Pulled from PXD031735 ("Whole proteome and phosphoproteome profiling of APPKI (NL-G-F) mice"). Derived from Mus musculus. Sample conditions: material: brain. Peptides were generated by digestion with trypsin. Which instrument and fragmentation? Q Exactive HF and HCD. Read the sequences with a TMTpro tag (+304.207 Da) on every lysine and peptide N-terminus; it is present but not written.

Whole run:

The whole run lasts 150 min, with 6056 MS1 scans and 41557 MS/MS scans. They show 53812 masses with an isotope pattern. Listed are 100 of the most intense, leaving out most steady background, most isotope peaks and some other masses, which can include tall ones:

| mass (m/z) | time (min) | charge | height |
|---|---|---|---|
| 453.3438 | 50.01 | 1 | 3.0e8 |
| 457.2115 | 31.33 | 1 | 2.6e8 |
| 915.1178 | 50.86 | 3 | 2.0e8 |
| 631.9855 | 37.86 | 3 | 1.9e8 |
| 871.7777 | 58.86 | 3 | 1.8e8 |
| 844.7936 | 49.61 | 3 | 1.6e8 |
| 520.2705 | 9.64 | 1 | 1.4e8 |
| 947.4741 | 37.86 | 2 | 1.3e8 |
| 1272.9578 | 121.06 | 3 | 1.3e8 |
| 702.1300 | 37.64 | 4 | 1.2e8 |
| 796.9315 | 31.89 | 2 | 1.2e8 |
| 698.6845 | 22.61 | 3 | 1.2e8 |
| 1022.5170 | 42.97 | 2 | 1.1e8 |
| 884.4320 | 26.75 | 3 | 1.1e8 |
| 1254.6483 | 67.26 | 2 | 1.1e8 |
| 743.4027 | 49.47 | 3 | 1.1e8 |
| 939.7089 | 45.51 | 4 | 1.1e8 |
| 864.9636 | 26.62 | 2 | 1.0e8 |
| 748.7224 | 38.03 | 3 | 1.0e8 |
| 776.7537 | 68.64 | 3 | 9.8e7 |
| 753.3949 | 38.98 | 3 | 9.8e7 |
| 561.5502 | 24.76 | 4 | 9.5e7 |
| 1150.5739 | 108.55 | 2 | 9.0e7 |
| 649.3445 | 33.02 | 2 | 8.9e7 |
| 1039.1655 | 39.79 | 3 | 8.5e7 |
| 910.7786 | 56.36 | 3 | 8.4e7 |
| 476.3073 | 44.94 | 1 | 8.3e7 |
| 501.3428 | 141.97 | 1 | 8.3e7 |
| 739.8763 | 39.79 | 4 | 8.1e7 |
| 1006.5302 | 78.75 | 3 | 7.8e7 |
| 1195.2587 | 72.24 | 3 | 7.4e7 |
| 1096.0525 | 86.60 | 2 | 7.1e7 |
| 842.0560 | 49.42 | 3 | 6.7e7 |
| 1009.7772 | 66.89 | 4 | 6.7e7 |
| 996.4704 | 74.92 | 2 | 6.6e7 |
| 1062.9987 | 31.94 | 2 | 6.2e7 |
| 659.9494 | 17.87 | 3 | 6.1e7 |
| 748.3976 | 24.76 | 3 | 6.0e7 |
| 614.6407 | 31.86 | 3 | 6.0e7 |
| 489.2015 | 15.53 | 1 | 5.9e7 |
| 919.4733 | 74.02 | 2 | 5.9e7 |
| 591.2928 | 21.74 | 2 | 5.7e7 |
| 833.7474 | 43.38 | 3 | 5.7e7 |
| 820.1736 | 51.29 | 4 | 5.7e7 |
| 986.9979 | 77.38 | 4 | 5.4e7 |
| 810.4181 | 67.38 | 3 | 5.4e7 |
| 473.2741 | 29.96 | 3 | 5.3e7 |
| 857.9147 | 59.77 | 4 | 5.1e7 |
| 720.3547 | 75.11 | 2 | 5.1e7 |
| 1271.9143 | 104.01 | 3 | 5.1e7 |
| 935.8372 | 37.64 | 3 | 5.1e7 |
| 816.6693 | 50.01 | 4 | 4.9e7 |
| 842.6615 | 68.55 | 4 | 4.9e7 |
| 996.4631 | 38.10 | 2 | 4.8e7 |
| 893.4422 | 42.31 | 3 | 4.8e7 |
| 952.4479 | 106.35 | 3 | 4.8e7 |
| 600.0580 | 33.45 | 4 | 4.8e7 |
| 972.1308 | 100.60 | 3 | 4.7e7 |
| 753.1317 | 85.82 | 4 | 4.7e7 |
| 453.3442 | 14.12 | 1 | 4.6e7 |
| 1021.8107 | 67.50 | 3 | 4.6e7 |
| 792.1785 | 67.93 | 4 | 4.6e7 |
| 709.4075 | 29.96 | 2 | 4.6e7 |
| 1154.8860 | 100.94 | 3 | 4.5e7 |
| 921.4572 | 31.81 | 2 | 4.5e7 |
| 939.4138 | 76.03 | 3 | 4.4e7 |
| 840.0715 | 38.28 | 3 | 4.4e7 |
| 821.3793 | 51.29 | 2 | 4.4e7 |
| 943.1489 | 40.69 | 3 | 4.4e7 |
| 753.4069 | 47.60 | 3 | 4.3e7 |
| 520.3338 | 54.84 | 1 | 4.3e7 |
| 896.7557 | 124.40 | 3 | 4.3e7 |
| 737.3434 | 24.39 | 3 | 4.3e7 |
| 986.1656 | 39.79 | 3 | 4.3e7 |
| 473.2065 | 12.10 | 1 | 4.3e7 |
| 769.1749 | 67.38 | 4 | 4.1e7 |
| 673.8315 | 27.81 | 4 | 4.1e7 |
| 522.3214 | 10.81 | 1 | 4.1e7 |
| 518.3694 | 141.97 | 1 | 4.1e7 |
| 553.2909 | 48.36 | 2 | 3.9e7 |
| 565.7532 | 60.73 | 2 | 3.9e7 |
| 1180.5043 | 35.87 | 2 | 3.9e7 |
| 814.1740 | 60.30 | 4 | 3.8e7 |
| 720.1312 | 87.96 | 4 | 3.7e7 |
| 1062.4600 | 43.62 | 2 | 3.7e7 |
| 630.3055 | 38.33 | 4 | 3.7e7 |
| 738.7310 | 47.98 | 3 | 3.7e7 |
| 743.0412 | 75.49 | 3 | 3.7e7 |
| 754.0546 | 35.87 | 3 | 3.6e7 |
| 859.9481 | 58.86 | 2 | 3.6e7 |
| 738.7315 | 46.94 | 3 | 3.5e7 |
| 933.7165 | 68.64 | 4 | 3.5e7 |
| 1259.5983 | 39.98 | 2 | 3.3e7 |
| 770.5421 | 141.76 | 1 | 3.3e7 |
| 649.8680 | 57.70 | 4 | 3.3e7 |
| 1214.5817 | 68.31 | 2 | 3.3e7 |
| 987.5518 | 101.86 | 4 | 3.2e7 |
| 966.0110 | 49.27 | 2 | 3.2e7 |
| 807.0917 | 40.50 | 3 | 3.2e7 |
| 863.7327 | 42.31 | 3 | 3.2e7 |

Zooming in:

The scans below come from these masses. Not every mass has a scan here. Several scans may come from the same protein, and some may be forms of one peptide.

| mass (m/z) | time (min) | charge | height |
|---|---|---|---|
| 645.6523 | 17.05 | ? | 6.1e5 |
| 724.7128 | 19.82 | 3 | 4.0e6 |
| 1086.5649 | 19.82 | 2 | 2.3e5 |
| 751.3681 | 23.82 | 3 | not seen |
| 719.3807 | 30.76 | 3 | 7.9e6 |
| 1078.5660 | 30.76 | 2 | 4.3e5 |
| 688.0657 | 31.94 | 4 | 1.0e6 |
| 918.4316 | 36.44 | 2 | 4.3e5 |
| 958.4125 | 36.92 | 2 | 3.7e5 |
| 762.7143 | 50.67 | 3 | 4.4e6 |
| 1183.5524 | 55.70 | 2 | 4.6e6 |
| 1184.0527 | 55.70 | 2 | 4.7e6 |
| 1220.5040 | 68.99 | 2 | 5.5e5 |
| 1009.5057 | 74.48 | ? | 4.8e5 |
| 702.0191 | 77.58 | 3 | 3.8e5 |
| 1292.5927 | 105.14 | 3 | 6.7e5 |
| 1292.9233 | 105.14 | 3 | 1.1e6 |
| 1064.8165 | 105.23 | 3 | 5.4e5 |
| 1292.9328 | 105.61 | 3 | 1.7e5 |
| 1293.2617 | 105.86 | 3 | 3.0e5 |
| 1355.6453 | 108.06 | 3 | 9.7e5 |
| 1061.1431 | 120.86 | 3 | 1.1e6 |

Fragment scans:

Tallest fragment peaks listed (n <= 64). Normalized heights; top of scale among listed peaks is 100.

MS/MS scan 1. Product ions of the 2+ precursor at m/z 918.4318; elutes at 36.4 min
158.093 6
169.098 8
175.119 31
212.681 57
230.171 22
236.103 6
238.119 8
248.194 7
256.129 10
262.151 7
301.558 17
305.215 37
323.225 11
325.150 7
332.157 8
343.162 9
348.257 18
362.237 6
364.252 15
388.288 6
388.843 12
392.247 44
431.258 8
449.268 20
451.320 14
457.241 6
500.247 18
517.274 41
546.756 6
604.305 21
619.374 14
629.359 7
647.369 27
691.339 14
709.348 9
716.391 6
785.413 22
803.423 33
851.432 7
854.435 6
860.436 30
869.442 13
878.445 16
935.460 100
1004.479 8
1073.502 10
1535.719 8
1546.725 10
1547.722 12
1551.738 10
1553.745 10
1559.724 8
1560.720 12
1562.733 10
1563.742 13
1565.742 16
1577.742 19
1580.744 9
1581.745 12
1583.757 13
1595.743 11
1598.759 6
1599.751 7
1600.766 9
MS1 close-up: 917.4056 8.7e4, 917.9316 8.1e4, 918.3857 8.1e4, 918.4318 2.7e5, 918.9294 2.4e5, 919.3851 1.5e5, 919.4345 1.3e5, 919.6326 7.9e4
Interpreted peaks: 175.119 [y1], 262.151 [y2], 517.274 [y5], 604.305 [y6], 691.339 [y7], 935.460 [y9], 392.247 [b1], 449.268 [b2], 647.369 [b4], 158.093 [y1-17], 332.157 [y3-17], 500.247 [y5-17], 1004.479 [y10-98], 431.258 [b2-18], 629.359 [b4-18], 716.391 [b5-18], 803.423 [b6-98], 364.252 [a1], 619.374 [a4], 869.442 [precursor-98(2+)], 169.098 [PA internal], 238.119 [GPT-18 internal], 256.129 [GPT internal], 343.162 [GPTS internal], 305.215 [tag ion]
Candidate sequences:
* SGPTSS[+79.9663]PFSSPASSR | 90%
* SGPTS[+79.9663]SPFSSPASSR | 5%

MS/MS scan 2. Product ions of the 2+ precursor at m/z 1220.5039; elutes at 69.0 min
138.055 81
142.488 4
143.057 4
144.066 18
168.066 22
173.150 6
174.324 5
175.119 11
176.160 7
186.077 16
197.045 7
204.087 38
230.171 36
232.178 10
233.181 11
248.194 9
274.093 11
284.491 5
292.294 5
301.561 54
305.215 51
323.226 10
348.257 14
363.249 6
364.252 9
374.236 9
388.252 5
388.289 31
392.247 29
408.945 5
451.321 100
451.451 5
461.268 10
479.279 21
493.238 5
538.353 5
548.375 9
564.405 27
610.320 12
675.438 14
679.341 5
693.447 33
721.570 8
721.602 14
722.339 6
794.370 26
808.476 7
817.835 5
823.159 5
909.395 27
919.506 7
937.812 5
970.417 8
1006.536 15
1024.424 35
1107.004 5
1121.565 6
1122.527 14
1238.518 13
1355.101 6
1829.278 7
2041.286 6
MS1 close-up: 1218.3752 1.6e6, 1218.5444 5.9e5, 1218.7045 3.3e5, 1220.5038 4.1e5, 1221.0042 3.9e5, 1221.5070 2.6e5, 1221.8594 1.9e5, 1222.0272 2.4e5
Interpreted peaks: 451.321 [y1], 564.405 [y2], 693.447 [y3], 808.476 [y4], 392.247 [b1], 479.279 [b2], 610.320 [b3], 675.438 [y3-18], 919.506 [y5-18], 1006.536 [y6-98], 1121.565 [y7-98], 461.268 [b2-18], 679.341 [b4-98], 794.370 [b5-98], 909.395 [b6-98], 1024.424 [b7-98], 1238.518 [b9-98], 364.252 [a1], 305.215 [tag ion]
Candidate sequences:
* SSMS[+79.9663]DDDVDS[+79.9663]EDELK | 99%

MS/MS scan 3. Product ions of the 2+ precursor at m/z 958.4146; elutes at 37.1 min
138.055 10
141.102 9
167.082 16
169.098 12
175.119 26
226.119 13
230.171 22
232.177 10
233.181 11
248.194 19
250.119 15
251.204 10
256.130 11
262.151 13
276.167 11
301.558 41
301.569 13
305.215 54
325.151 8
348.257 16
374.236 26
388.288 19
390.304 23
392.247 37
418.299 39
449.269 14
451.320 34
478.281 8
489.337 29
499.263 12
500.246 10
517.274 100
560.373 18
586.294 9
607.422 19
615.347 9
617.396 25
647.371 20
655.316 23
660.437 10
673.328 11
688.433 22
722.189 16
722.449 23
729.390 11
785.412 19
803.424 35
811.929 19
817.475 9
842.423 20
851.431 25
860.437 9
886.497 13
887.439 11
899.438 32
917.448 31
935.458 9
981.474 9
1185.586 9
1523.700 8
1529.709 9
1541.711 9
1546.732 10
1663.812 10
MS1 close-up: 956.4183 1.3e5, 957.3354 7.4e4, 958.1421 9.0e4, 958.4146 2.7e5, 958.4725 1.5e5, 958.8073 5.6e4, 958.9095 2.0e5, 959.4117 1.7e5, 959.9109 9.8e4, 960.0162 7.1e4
Relative to scan 1, the neutral mass is about 79.97 Da heavier. The peaks in common include scan 1's b1, b2, b4, y1, y2 and y5.
Interpreted peaks: 175.119 [y1], 262.151 [y2], 517.274 [y5], 392.247 [b1], 449.269 [b2], 647.371 [b4], 499.263 [y5-18], 500.246 [y5-17], 586.294 [y6-98], 673.328 [y7-98], 917.448 [y9-98], 803.424 [b6-98], 256.130 [GPT internal], 305.215 [tag ion]
Candidate sequences:
* SGPTSS[+79.9663]PFSS[+79.9663]PASSR | 80%
* SGPTS[+79.9663]SPFSS[+79.9663]PASSR | 20%

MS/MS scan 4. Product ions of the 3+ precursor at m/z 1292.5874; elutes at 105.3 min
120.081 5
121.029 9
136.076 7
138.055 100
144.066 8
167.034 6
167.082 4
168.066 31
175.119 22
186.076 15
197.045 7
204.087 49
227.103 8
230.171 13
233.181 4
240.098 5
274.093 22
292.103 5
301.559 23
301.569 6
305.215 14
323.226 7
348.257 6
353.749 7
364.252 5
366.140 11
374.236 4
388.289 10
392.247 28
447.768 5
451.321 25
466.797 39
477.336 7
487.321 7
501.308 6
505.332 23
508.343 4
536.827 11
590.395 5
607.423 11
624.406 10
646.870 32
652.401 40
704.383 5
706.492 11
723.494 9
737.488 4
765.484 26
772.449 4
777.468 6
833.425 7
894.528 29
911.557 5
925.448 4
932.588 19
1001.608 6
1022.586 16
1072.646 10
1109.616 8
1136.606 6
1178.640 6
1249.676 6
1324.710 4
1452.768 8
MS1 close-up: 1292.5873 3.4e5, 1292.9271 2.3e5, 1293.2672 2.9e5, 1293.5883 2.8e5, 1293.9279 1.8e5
Interpreted peaks: 175.119 [y1], 607.423 [y2], 706.492 [y3], 353.749 [y3(2+)], 932.588 [y5], 466.797 [y5(2+)], 392.247 [b1], 505.332 [b2], 652.401 [b3], 765.484 [b4], 894.528 [b5], 1022.586 [b6], 1109.616 [b7], 1324.710 [b10], 1452.768 [b11], 590.395 [y2-17], 1001.608 [y6-98], 501.308 [y6-98(2+)], 1072.646 [y7-98], 536.827 [y7-98(2+)], 646.870 [y9-98(2+)], 704.383 [y10-98(2+)], 833.425 [y12-98(2+)], 487.321 [b2-18], 1178.640 [b8-18], 1249.676 [b9-18], 364.252 [a1], 477.336 [a2], 624.406 [a3], 737.488 [a4], 227.103 [PE internal], 120.081 [immonium F], 136.076 [immonium Y], 305.215 [tag ion]
Candidate sequences:
* SLFLEQSSAGQYTNS[+79.9663]DEEDGYAS[+79.9663]PEVKR | 50%
* SLFLEQSSAGQY[+79.9663]TNSDEEDGYAS[+79.9663]PEVKR | 25%
* SLFLEQSSAGQYT[+79.9663]NSDEEDGYAS[+79.9663]PEVKR | 20%

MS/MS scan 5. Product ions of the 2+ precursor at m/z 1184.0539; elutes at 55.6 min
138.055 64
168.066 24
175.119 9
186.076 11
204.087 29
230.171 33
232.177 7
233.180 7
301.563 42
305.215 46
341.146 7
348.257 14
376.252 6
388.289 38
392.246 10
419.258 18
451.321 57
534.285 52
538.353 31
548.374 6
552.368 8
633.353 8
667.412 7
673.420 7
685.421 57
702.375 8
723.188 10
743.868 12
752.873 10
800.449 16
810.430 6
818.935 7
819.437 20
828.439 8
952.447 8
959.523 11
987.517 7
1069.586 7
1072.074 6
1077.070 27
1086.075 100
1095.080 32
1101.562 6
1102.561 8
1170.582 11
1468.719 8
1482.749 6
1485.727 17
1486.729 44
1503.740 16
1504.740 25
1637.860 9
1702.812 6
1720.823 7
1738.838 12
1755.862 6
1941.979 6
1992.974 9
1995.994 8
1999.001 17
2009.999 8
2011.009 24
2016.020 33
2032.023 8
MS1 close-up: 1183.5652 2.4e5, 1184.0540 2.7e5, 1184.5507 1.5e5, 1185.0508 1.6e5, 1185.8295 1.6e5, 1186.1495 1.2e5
Interpreted peaks: 451.321 [y1], 538.353 [y2], 685.421 [y3], 800.449 [y4], 419.258 [b1], 534.285 [b2], 633.353 [b3], 667.412 [y3-18], 1069.586 [y7-98], 702.375 [b4-98], 987.517 [b6-98], 1101.562 [b7-98], 305.215 [tag ion], 1102.561 [b7-98 M+1]
Candidate sequences:
* NDVS[+79.9663]RENS[+79.9663]TVDFSK as its M+1 isotope | 50%
* NDVS[+79.9663]RENST[+79.9663]VDFSK as its M+1 isotope | 45%

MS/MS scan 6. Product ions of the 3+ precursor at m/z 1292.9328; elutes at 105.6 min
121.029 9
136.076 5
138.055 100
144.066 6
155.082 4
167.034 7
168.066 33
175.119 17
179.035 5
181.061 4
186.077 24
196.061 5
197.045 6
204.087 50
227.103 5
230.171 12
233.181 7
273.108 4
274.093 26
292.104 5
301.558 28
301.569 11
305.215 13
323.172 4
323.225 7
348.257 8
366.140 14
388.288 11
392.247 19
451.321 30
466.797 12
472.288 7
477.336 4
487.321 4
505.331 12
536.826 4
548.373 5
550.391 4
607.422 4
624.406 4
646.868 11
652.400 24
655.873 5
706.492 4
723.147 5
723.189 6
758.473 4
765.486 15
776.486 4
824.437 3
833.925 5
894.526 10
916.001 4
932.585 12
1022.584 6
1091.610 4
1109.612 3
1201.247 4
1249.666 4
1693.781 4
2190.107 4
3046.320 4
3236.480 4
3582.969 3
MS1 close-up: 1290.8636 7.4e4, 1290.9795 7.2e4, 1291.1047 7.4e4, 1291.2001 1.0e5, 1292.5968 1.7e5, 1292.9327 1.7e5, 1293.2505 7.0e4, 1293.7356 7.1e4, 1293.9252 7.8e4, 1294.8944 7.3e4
Interpreted peaks: 175.119 [y1], 607.422 [y2], 706.492 [y3], 932.585 [y5], 466.797 [y5(2+)], 392.247 [b1], 505.331 [b2], 652.400 [b3], 765.486 [b4], 894.526 [b5], 1022.584 [b6], 1109.612 [b7], 536.826 [y7-98(2+)], 646.868 [y9-98(2+)], 1693.781 [y27-98(2+)], 487.321 [b2-18], 1091.610 [b7-18], 1249.666 [b9-98], 477.336 [a2], 624.406 [a3], 758.473 [PEVK internal], 136.076 [immonium Y], 305.215 [tag ion]
Candidate sequences:
* SLFLEQSS[+79.9663]AGQYTNSDEEDGYAS[+79.9663]PEVKR as its M+1 isotope | 35%
* SLFLEQSSAGQYTNS[+79.9663]DEEDGYAS[+79.9663]PEVKR as its M+1 isotope | 20%
* SLFLEQSSAGQY[+79.9663]TNSDEEDGYAS[+79.9663]PEVKR as its M+1 isotope | 20%
* SLFLEQSSAGQYT[+79.9663]NSDEEDGYAS[+79.9663]PEVKR as its M+1 isotope | 10%

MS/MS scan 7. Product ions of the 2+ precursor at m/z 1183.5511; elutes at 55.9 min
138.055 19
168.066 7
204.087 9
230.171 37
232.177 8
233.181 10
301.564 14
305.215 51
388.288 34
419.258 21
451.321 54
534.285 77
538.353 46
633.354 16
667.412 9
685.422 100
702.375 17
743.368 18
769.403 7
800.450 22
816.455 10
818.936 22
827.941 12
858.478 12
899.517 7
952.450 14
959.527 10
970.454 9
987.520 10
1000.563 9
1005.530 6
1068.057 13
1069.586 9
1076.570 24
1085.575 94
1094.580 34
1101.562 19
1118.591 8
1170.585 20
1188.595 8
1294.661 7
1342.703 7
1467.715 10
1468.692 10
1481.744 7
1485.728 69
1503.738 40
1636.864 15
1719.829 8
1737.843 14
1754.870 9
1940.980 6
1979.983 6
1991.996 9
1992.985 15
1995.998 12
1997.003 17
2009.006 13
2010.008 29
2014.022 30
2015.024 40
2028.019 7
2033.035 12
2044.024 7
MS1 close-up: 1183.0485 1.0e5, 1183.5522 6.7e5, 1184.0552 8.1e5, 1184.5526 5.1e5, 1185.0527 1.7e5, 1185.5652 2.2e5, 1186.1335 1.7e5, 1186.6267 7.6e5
Interpreted peaks: 451.321 [y1], 538.353 [y2], 685.422 [y3], 800.450 [y4], 899.517 [y5], 1000.563 [y6], 419.258 [b1], 534.285 [b2], 633.354 [b3], 667.412 [y3-18], 1069.586 [y7-98], 702.375 [b4-98], 858.478 [b5-98], 987.520 [b6-98], 1101.562 [b7-98], 305.215 [tag ion]
Candidate sequences:
* NDVS[+79.9663]RENS[+79.9663]TVDFSK | 75%
* NDVS[+79.9663]RENST[+79.9663]VDFSK | 25%

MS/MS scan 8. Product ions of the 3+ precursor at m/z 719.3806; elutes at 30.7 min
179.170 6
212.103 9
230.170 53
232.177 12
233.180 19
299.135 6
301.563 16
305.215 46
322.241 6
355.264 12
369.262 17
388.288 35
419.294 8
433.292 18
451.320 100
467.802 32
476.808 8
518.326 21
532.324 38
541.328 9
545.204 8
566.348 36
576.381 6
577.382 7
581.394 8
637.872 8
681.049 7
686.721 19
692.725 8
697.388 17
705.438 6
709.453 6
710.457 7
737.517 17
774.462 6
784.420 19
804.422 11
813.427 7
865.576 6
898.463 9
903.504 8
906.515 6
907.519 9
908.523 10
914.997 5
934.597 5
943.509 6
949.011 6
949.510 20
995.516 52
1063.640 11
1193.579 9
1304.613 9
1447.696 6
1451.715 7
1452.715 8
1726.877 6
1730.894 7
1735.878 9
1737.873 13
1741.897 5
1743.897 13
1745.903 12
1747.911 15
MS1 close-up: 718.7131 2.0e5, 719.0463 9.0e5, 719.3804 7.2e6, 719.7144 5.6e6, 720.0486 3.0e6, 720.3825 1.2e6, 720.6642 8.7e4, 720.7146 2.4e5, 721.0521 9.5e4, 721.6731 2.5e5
Interpreted peaks: 451.320 [y1], 566.348 [y2], 697.388 [y3], 784.420 [y4], 898.463 [y5], 995.516 [y6], 737.517 [b1], 369.262 [b1(2+)], 865.576 [b2], 433.292 [b2(2+)], 1193.579 [y8-98], 934.597 [b3-98], 467.802 [b3-98(2+)], 1063.640 [b4-98], 532.324 [b4-98(2+)], 637.872 [b6-98(2+)], 804.422 [b9-98(2+)], 686.721 [precursor-98(3+)], 212.103 [PN internal], 299.135 [PNS internal], 545.204 [PNSMD internal], 305.215 [tag ion]
Candidate sequences:
* KQS[+79.9663]EPNSMDK | 99%

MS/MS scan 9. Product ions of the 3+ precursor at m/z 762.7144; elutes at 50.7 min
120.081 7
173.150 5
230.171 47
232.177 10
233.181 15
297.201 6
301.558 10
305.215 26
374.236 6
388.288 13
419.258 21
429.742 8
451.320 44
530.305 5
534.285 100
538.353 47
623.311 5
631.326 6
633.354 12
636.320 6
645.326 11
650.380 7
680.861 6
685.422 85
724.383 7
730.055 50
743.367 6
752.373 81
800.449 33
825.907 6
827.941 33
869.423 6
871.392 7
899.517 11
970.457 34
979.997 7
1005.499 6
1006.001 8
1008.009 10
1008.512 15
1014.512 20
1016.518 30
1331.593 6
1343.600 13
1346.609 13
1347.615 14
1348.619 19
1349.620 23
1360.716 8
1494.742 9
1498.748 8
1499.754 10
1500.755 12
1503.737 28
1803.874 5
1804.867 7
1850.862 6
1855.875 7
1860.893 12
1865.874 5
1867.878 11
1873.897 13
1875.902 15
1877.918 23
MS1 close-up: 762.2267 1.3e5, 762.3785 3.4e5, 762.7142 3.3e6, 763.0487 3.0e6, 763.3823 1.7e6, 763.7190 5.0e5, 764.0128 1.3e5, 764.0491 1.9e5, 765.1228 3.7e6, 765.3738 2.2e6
Interpreted peaks: 451.320 [y1], 538.353 [y2], 685.422 [y3], 800.449 [y4], 899.517 [y5], 1867.878 [y13], 419.258 [b1], 534.285 [b2], 633.354 [b3], 827.941 [y12-98(2+)], 1850.862 [y13-17], 429.742 [b5-98(2+)], 645.326 [b9-98(2+)], 1503.737 [b11-98], 752.373 [b11-98(2+)], 825.907 [b12-98(2+)], 869.423 [b13-98(2+)], 730.055 [precursor-98(3+)], 120.081 [immonium F], 305.215 [tag ion]
Candidate sequences:
* NDVS[+79.9663]RENSTVDFSK | 90%

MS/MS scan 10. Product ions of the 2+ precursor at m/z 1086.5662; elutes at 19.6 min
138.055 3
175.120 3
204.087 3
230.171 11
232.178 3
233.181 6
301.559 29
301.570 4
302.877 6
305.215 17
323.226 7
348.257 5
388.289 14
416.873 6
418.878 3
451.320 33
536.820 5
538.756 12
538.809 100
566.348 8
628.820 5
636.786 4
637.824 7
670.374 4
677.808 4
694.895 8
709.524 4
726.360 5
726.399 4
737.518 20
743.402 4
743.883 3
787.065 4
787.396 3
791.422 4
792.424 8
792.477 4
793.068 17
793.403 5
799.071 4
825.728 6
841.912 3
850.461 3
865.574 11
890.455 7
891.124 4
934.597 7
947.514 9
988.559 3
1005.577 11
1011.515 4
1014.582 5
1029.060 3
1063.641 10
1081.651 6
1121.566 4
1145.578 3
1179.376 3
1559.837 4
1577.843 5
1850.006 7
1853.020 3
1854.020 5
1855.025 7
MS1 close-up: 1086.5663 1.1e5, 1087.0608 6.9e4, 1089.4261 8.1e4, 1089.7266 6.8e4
Compared with scan 8, the neutral mass is about 16.00 Da heavier. Recurring here: that scan's b1, b2, y1 and y2. Shifted by that mass: scan 8's y6 to 1011.515.
Interpreted peaks: 451.320 [y1], 566.348 [y2], 1011.515 [y6], 737.518 [b1], 865.574 [b2], 850.461 [y5-64], 947.514 [y6-64], 934.597 [b3-98], 1063.641 [b4-98], 709.524 [a1], 305.215 [tag ion]
Candidate sequences:
* KQS[+79.9663]EPNSM[+15.9949]DK | 80%
* KQSEPNS[+79.9663]M[+15.9949]DK | 20%

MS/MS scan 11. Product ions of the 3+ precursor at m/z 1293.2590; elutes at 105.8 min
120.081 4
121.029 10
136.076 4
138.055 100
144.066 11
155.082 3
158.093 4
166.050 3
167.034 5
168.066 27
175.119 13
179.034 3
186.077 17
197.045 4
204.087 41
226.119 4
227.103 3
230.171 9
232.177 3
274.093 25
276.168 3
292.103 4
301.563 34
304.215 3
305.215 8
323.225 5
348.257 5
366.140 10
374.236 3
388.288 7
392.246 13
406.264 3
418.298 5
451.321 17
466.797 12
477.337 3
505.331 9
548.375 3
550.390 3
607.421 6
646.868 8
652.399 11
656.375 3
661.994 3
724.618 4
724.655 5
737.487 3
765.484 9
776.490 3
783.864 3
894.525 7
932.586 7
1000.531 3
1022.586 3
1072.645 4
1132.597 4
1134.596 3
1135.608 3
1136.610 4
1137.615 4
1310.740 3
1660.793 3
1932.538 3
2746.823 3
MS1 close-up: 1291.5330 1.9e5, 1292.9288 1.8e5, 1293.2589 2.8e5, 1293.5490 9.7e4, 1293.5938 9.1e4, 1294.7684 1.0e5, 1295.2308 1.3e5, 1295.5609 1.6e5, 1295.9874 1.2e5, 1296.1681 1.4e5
Interpreted peaks: 175.119 [y1], 607.421 [y2], 304.215 [y2(2+)], 932.586 [y5], 466.797 [y5(2+)], 392.246 [b1], 505.331 [b2], 652.399 [b3], 765.484 [b4], 894.525 [b5], 1022.586 [b6], 158.093 [y1-17], 1072.645 [y7-98], 646.868 [y9-98(2+)], 477.337 [a2], 737.487 [a4], 120.081 [immonium F], 136.076 [immonium Y], 305.215 [tag ion]
Candidate sequences:
* SLFLEQS[+79.9663]SAGQYTNSDEEDGYAS[+79.9663]PEVKR as its M+2 isotope | 25%
* SLFLEQSS[+79.9663]AGQYTNSDEEDGYAS[+79.9663]PEVKR as its M+2 isotope | 20%
* SLFLEQSSAGQYTNS[+79.9663]DEEDGYAS[+79.9663]PEVKR as its M+2 isotope | 10%
* SLFLEQSSAGQY[+79.9663]TNSDEEDGYAS[+79.9663]PEVKR as its M+2 isotope | 10%

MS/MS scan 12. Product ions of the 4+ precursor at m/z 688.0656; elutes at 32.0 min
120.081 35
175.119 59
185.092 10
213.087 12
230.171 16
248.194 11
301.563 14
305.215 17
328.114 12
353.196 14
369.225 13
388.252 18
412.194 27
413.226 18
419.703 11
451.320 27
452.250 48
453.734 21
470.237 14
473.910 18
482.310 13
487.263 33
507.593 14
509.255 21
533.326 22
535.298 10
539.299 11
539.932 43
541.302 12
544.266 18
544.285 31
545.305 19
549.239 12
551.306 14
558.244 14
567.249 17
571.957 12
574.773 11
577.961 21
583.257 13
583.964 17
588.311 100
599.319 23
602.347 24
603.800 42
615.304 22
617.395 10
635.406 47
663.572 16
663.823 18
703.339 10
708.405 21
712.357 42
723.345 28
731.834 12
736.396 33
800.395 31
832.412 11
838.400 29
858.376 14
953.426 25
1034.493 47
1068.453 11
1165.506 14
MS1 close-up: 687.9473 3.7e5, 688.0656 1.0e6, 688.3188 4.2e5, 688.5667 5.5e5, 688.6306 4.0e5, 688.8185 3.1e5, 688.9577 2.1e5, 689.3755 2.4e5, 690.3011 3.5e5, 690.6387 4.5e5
Interpreted peaks: 175.119 [y1], 487.263 [y4], 588.311 [y5], 703.339 [y6], 1034.493 [y9], 353.196 [b3(2+)], 603.800 [b8(2+)], 473.910 [b10(3+)], 858.376 [b12(2+)], 470.237 [y4-17], 723.345 [y13-98(2+)], 832.412 [b5-17], 663.572 [precursor-98(4+)], 120.081 [immonium F], 305.215 [tag ion], 663.823 [precursor-98(4+) M+1]
Candidate sequences:
* ERDSGLEDGRES[+79.9663]PSFDTPSQR | 90%

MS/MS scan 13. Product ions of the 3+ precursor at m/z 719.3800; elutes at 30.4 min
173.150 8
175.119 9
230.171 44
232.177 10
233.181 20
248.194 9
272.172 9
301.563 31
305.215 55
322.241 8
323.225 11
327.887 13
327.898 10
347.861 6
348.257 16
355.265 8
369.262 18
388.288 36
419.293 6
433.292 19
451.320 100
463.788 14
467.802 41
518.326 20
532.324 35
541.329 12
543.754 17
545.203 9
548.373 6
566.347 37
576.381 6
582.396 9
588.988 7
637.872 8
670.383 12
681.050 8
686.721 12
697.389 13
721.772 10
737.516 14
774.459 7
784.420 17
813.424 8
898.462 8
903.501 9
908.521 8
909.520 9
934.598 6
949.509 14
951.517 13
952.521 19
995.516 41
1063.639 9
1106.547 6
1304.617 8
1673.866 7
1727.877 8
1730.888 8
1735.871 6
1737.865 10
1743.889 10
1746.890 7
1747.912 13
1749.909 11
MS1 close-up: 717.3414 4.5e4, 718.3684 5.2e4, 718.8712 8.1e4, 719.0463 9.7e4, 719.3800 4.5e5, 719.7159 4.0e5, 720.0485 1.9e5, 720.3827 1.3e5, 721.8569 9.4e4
Same precursor as scan 8 and at about the same time. Shared peaks include that scan's b1(2+), b2(2+), y1, y2, y3, y4, y5 and y6.
Interpreted peaks: 451.320 [y1], 566.347 [y2], 697.389 [y3], 784.420 [y4], 898.462 [y5], 995.516 [y6], 737.516 [b1], 369.262 [b1(2+)], 433.292 [b2(2+)], 1106.547 [y7-18], 934.598 [b3-98], 467.802 [b3-98(2+)], 1063.639 [b4-98], 532.324 [b4-98(2+)], 637.872 [b6-98(2+)], 686.721 [precursor-98(3+)], 545.203 [PNSMD internal], 305.215 [tag ion]
Candidate sequences:
* KQS[+79.9663]EPNSMDK | 99%

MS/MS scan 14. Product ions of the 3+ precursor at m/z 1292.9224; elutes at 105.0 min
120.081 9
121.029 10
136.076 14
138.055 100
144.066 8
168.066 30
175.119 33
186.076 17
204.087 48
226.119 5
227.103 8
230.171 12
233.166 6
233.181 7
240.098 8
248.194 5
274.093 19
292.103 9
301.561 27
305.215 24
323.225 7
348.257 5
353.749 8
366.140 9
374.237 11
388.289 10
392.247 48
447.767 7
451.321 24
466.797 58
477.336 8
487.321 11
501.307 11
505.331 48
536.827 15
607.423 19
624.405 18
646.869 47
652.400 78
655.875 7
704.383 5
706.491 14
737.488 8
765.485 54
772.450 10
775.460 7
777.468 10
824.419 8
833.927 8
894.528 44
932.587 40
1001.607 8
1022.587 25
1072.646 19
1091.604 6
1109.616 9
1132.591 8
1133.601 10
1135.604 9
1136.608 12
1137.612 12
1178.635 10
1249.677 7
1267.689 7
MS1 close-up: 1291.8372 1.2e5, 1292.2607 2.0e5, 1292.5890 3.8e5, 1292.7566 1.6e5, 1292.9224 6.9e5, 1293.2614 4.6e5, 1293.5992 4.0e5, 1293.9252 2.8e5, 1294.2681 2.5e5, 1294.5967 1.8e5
Interpreted peaks: 175.119 [y1], 607.423 [y2], 706.491 [y3], 353.749 [y3(2+)], 932.587 [y5], 466.797 [y5(2+)], 392.247 [b1], 505.331 [b2], 652.400 [b3], 765.485 [b4], 894.528 [b5], 1022.587 [b6], 1109.616 [b7], 1267.689 [b9], 1001.607 [y6-98], 501.307 [y6-98(2+)], 1072.646 [y7-98], 536.827 [y7-98(2+)], 646.869 [y9-98(2+)], 704.383 [y10-98(2+)], 487.321 [b2-18], 1091.604 [b7-18], 1178.635 [b8-18], 1249.677 [b9-18], 477.336 [a2], 624.405 [a3], 737.488 [a4], 227.103 [PE internal], 120.081 [immonium F], 136.076 [immonium Y], 305.215 [tag ion]
Candidate sequences:
* SLFLEQSSAGQYTNS[+79.9663]DEEDGYAS[+79.9663]PEVKR as its M+1 isotope | 40%
* SLFLEQSSAGQYT[+79.9663]NSDEEDGYAS[+79.9663]PEVKR as its M+1 isotope | 25%
* SLFLEQSSAGQY[+79.9663]TNSDEEDGYAS[+79.9663]PEVKR as its M+1 isotope | 25%
* SLFLEQSS[+79.9663]AGQYTNSDEEDGYAS[+79.9663]PEVKR as its M+1 isotope | 10%

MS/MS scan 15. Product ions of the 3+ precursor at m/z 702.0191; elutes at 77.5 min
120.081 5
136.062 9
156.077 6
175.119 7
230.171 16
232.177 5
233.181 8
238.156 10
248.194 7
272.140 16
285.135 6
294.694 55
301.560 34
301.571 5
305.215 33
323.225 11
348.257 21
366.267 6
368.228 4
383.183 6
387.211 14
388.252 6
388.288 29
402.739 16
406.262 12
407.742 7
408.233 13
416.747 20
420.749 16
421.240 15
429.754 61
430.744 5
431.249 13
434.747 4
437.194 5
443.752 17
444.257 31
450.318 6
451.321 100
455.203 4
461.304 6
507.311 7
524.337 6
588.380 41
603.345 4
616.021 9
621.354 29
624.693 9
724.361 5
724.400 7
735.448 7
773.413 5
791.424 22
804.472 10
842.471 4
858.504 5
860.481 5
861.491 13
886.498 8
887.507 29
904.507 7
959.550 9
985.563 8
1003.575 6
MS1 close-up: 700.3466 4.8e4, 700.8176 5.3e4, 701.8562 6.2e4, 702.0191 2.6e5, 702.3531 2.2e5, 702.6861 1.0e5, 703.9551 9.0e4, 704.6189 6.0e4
Interpreted peaks: 451.321 [y1], 588.380 [y2], 294.694 [y2(2+)], 735.448 [y3], 368.228 [y3(2+)], 406.262 [b1], 507.311 [b2], 621.354 [b3], 804.472 [y4-98], 402.739 [y4-98(2+)], 603.345 [b3-18], 791.424 [b5-98], 904.507 [b6-98], 1003.575 [b7-98], 120.081 [immonium F], 305.215 [tag ion]
Candidate sequences:
* TTNTS[+79.9663]LVTS[+79.9663]FHK | 70%
* TTNT[+79.9663]SLVTS[+79.9663]FHK | 20%
* TTNTSLVT[+79.9663]S[+79.9663]FHK | 5%

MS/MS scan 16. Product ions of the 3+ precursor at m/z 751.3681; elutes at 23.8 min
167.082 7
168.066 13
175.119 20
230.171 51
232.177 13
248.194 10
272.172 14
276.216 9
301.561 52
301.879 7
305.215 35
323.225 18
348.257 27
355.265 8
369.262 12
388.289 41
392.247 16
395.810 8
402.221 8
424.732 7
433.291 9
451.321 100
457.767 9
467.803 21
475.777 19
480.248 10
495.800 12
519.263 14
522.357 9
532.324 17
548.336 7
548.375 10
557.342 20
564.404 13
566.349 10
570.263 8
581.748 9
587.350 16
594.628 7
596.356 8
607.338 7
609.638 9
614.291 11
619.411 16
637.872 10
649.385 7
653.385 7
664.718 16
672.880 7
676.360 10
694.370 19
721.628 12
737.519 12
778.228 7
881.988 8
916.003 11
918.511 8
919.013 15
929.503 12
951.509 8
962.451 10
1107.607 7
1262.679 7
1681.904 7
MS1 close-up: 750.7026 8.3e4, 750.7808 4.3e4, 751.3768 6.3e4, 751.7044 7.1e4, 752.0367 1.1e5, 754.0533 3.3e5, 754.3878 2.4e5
Compared with scan 8, this peptide measures about 95.96 Da heavier. The peaks in common include that scan's b1, b1(2+), b2(2+), y1 and y2.
Interpreted peaks: 451.321 [y1], 566.349 [y2], 737.519 [b1], 369.262 [b1(2+)], 433.291 [b2(2+)], 548.336 [y2-18], 649.385 [y3-64], 467.803 [b3-98(2+)], 532.324 [b4-98(2+)], 637.872 [b6-98(2+)], 305.215 [tag ion]
Candidate sequences:
* KQS[+79.9663]EPNS[+79.9663]M[+15.9949]DK | 99%

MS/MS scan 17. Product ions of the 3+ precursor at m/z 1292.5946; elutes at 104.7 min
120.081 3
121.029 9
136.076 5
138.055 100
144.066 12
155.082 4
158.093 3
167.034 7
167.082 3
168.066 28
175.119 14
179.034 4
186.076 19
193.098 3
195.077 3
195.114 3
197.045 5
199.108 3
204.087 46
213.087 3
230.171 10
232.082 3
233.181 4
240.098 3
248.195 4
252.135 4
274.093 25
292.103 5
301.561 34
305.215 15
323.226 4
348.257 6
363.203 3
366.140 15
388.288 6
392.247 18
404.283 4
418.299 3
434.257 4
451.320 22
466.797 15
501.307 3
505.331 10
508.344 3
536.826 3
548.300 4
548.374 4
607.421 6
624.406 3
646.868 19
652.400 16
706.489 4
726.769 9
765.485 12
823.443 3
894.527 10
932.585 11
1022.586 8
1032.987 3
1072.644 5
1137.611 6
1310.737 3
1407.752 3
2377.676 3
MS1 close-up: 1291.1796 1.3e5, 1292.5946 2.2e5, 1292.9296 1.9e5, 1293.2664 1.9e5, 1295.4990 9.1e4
Interpreted peaks: 175.119 [y1], 607.421 [y2], 706.489 [y3], 932.585 [y5], 466.797 [y5(2+)], 392.247 [b1], 505.331 [b2], 652.400 [b3], 765.485 [b4], 894.527 [b5], 1022.586 [b6], 158.093 [y1-17], 501.307 [y6-98(2+)], 1072.644 [y7-98], 536.826 [y7-98(2+)], 646.868 [y9-98(2+)], 1407.752 [y10-98], 624.406 [a3], 120.081 [immonium F], 136.076 [immonium Y], 305.215 [tag ion]
Candidate sequences:
* SLFLEQS[+79.9663]SAGQYTNSDEEDGYAS[+79.9663]PEVKR | 30%
* SLFLEQSS[+79.9663]AGQYTNSDEEDGYAS[+79.9663]PEVKR | 30%
* SLFLEQSSAGQYTNS[+79.9663]DEEDGYAS[+79.9663]PEVKR | 15%
* SLFLEQSSAGQY[+79.9663]TNSDEEDGYAS[+79.9663]PEVKR | 10%

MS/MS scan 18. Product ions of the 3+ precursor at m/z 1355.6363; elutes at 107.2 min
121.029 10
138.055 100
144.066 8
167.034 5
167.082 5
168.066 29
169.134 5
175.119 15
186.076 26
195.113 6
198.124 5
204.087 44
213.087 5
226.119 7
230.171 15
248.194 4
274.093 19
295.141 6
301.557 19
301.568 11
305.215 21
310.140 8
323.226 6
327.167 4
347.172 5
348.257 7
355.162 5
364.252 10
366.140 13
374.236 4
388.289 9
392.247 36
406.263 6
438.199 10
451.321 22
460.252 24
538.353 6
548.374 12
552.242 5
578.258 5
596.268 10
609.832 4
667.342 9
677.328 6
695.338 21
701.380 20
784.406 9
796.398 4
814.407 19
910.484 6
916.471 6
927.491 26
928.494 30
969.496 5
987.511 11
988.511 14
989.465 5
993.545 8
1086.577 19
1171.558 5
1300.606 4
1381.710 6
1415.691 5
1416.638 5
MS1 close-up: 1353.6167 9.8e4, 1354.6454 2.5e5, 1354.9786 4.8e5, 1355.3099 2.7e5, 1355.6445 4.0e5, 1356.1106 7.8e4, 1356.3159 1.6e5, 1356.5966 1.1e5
Interpreted peaks: 175.119 [y1], 784.406 [y6], 1416.638 [y12], 993.545 [b6], 609.832 [b8(2+)], 1381.710 [b9], 814.407 [b11-18(2+)], 305.215 [tag ion]
Candidate sequences:
* RPYTGNPQYTYNNWS[+79.9663]PPVQSNETSNGYFLER as its M+1 isotope | 25%
* RPYTGNPQYTY[+79.9663]NNWSPPVQSNETSNGYFLER as its M+1 isotope | 15%
* RPYTGNPQYT[+79.9663]YNNWSPPVQSNETSNGYFLER as its M+1 isotope | 10%

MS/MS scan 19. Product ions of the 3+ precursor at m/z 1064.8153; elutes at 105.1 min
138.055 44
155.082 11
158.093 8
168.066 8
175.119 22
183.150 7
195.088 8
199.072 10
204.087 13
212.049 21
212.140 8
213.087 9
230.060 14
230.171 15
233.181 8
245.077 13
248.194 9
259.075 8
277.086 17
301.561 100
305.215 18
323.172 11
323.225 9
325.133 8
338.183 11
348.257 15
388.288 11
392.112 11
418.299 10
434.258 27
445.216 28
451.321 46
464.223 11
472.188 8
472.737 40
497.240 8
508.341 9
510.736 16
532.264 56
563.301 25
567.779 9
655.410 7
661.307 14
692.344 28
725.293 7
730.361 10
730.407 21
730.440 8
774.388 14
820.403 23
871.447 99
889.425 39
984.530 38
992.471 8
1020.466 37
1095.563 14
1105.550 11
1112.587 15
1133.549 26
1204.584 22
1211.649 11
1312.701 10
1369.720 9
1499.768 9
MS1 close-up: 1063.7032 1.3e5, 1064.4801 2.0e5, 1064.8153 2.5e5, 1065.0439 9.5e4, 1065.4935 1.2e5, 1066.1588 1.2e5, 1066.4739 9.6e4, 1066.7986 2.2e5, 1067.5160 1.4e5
Interpreted peaks: 175.119 [y1], 338.183 [y2], 532.264 [y4], 661.307 [y5], 774.388 [y6], 871.447 [y7], 984.530 [y8], 1112.587 [y9], 1211.649 [y10], 1312.701 [y11], 1369.720 [y12], 434.258 [b1], 563.301 [b2], 692.344 [b3], 820.403 [b4], 158.093 [y1-17], 1095.563 [y9-17], 889.425 [b5-98], 1020.466 [b6-98], 1133.549 [b7-98], 1204.584 [b8-98], 195.088 [GH internal], 245.077 [ED internal], 259.075 [M[+15.9949]E-18 internal], 277.086 [M[+15.9949]E internal], 392.112 [M[+15.9949]ED internal], 305.215 [tag ion]
Candidate sequences:
* EEEQS[+79.9663]MLAM[+15.9949]EDEGTVQLPLEGHYR as its M+1 isotope | 99%

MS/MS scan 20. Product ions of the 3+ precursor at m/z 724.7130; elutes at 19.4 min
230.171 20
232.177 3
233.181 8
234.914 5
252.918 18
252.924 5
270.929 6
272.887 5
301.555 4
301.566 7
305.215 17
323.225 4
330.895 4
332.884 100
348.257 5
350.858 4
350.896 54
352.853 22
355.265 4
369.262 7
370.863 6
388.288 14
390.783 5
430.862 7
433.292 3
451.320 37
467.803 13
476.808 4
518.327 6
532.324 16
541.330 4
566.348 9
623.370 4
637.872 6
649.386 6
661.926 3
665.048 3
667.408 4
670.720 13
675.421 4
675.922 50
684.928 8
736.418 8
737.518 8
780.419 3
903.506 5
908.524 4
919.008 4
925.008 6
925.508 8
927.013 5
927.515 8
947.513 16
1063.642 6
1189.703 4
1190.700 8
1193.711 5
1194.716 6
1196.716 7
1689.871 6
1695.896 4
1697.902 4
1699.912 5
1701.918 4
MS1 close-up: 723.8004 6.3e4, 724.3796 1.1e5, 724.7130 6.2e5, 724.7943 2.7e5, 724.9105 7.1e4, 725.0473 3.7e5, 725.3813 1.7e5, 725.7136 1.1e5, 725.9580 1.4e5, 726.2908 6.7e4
Relative to scan 16, this peptide measures about 79.97 Da lighter. The peaks in common include scan 16's b1, b1(2+), b2(2+), y1 and y2.
Interpreted peaks: 451.320 [y1], 566.348 [y2], 737.518 [b1], 369.262 [b1(2+)], 433.292 [b2(2+)], 649.386 [y3-64], 736.418 [y4-64], 947.513 [y6-64], 467.803 [b3-98(2+)], 1063.642 [b4-98], 532.324 [b4-98(2+)], 637.872 [b6-98(2+)], 305.215 [tag ion]
Candidate sequences:
* KQS[+79.9663]EPNSM[+15.9949]DK | 95%

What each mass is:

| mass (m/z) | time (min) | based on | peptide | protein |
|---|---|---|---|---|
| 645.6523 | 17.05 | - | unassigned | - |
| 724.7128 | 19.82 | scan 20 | KQS[+79.9663]EPNSM[+15.9949]DK | Slc4a10 |
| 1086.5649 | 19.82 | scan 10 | KQS[+79.9663]EPNSM[+15.9949]DK (site uncertain) | Slc4a10 |
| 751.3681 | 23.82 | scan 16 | KQS[+79.9663]EPNS[+79.9663]M[+15.9949]DK | Slc4a10 |
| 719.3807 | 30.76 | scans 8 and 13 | KQS[+79.9663]EPNSMDK | Slc4a10 |
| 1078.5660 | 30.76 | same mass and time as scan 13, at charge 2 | KQS[+79.9663]EPNSMDK | Slc4a10 |
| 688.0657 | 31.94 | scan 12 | ERDSGLEDGRES[+79.9663]PSFDTPSQR | Slc4a10 |
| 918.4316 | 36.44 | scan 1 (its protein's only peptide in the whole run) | SGPTSS[+79.9663]PFSSPASSR (site uncertain) | Pom121 (rests on one peptide) |
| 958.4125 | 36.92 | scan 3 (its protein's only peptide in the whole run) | SGPTSS[+79.9663]PFSS[+79.9663]PASSR (site uncertain) | Pom121 (rests on one peptide) |
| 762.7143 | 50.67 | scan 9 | NDVS[+79.9663]RENSTVDFSK | Slc4a10 |
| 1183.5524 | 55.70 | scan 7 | NDVS[+79.9663]RENS[+79.9663]TVDFSK (site uncertain) | Slc4a10 |
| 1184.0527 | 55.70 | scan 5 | NDVS[+79.9663]RENS[+79.9663]TVDFSK as its M+1 isotope (site uncertain) | Slc4a10 |
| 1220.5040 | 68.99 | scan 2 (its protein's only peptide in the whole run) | SSMS[+79.9663]DDDVDS[+79.9663]EDELK | Nol8 (rests on one peptide) |
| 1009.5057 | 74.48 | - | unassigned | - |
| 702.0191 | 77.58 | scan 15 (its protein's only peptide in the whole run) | TTNTS[+79.9663]LVTS[+79.9663]FHK (site uncertain) | Rb1cc1 (rests on one peptide) |
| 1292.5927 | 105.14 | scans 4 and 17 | SLFLEQSSAGQYTNS[+79.9663]DEEDGYAS[+79.9663]PEVKR (site uncertain) | Rimbp2 |
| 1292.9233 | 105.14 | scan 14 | SLFLEQSSAGQYTNS[+79.9663]DEEDGYAS[+79.9663]PEVKR as its M+1 isotope (site uncertain) | Rimbp2 |
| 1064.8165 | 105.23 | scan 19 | EEEQS[+79.9663]MLAM[+15.9949]EDEGTVQLPLEGHYR as its M+1 isotope | Slc4a10 |
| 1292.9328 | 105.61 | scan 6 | SLFLEQSS[+79.9663]AGQYTNSDEEDGYAS[+79.9663]PEVKR as its M+1 isotope (site uncertain) | Rimbp2 |
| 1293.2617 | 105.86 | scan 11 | SLFLEQS[+79.9663]SAGQYTNSDEEDGYAS[+79.9663]PEVKR as its M+2 isotope (only a guess) | Rimbp2, if the peptide is right |
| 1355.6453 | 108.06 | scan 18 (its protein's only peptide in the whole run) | RPYTGNPQYTYNNWS[+79.9663]PPVQSNETSNGYFLER as its M+1 isotope (only a guess) | Usp9x, if the peptide is right (rests on one peptide) |
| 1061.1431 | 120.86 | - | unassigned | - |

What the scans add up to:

- Scans 5, 7, 8, 9, 10, 12, 13, 16, 19 and 20: 4 peptides of Sodium-driven chloride bicarbonate exchanger (Slc4a10, Q5DTL9). These scans cover residues 78-98, 245-254, 273-286 and 1053-1076 of its 1118 residues.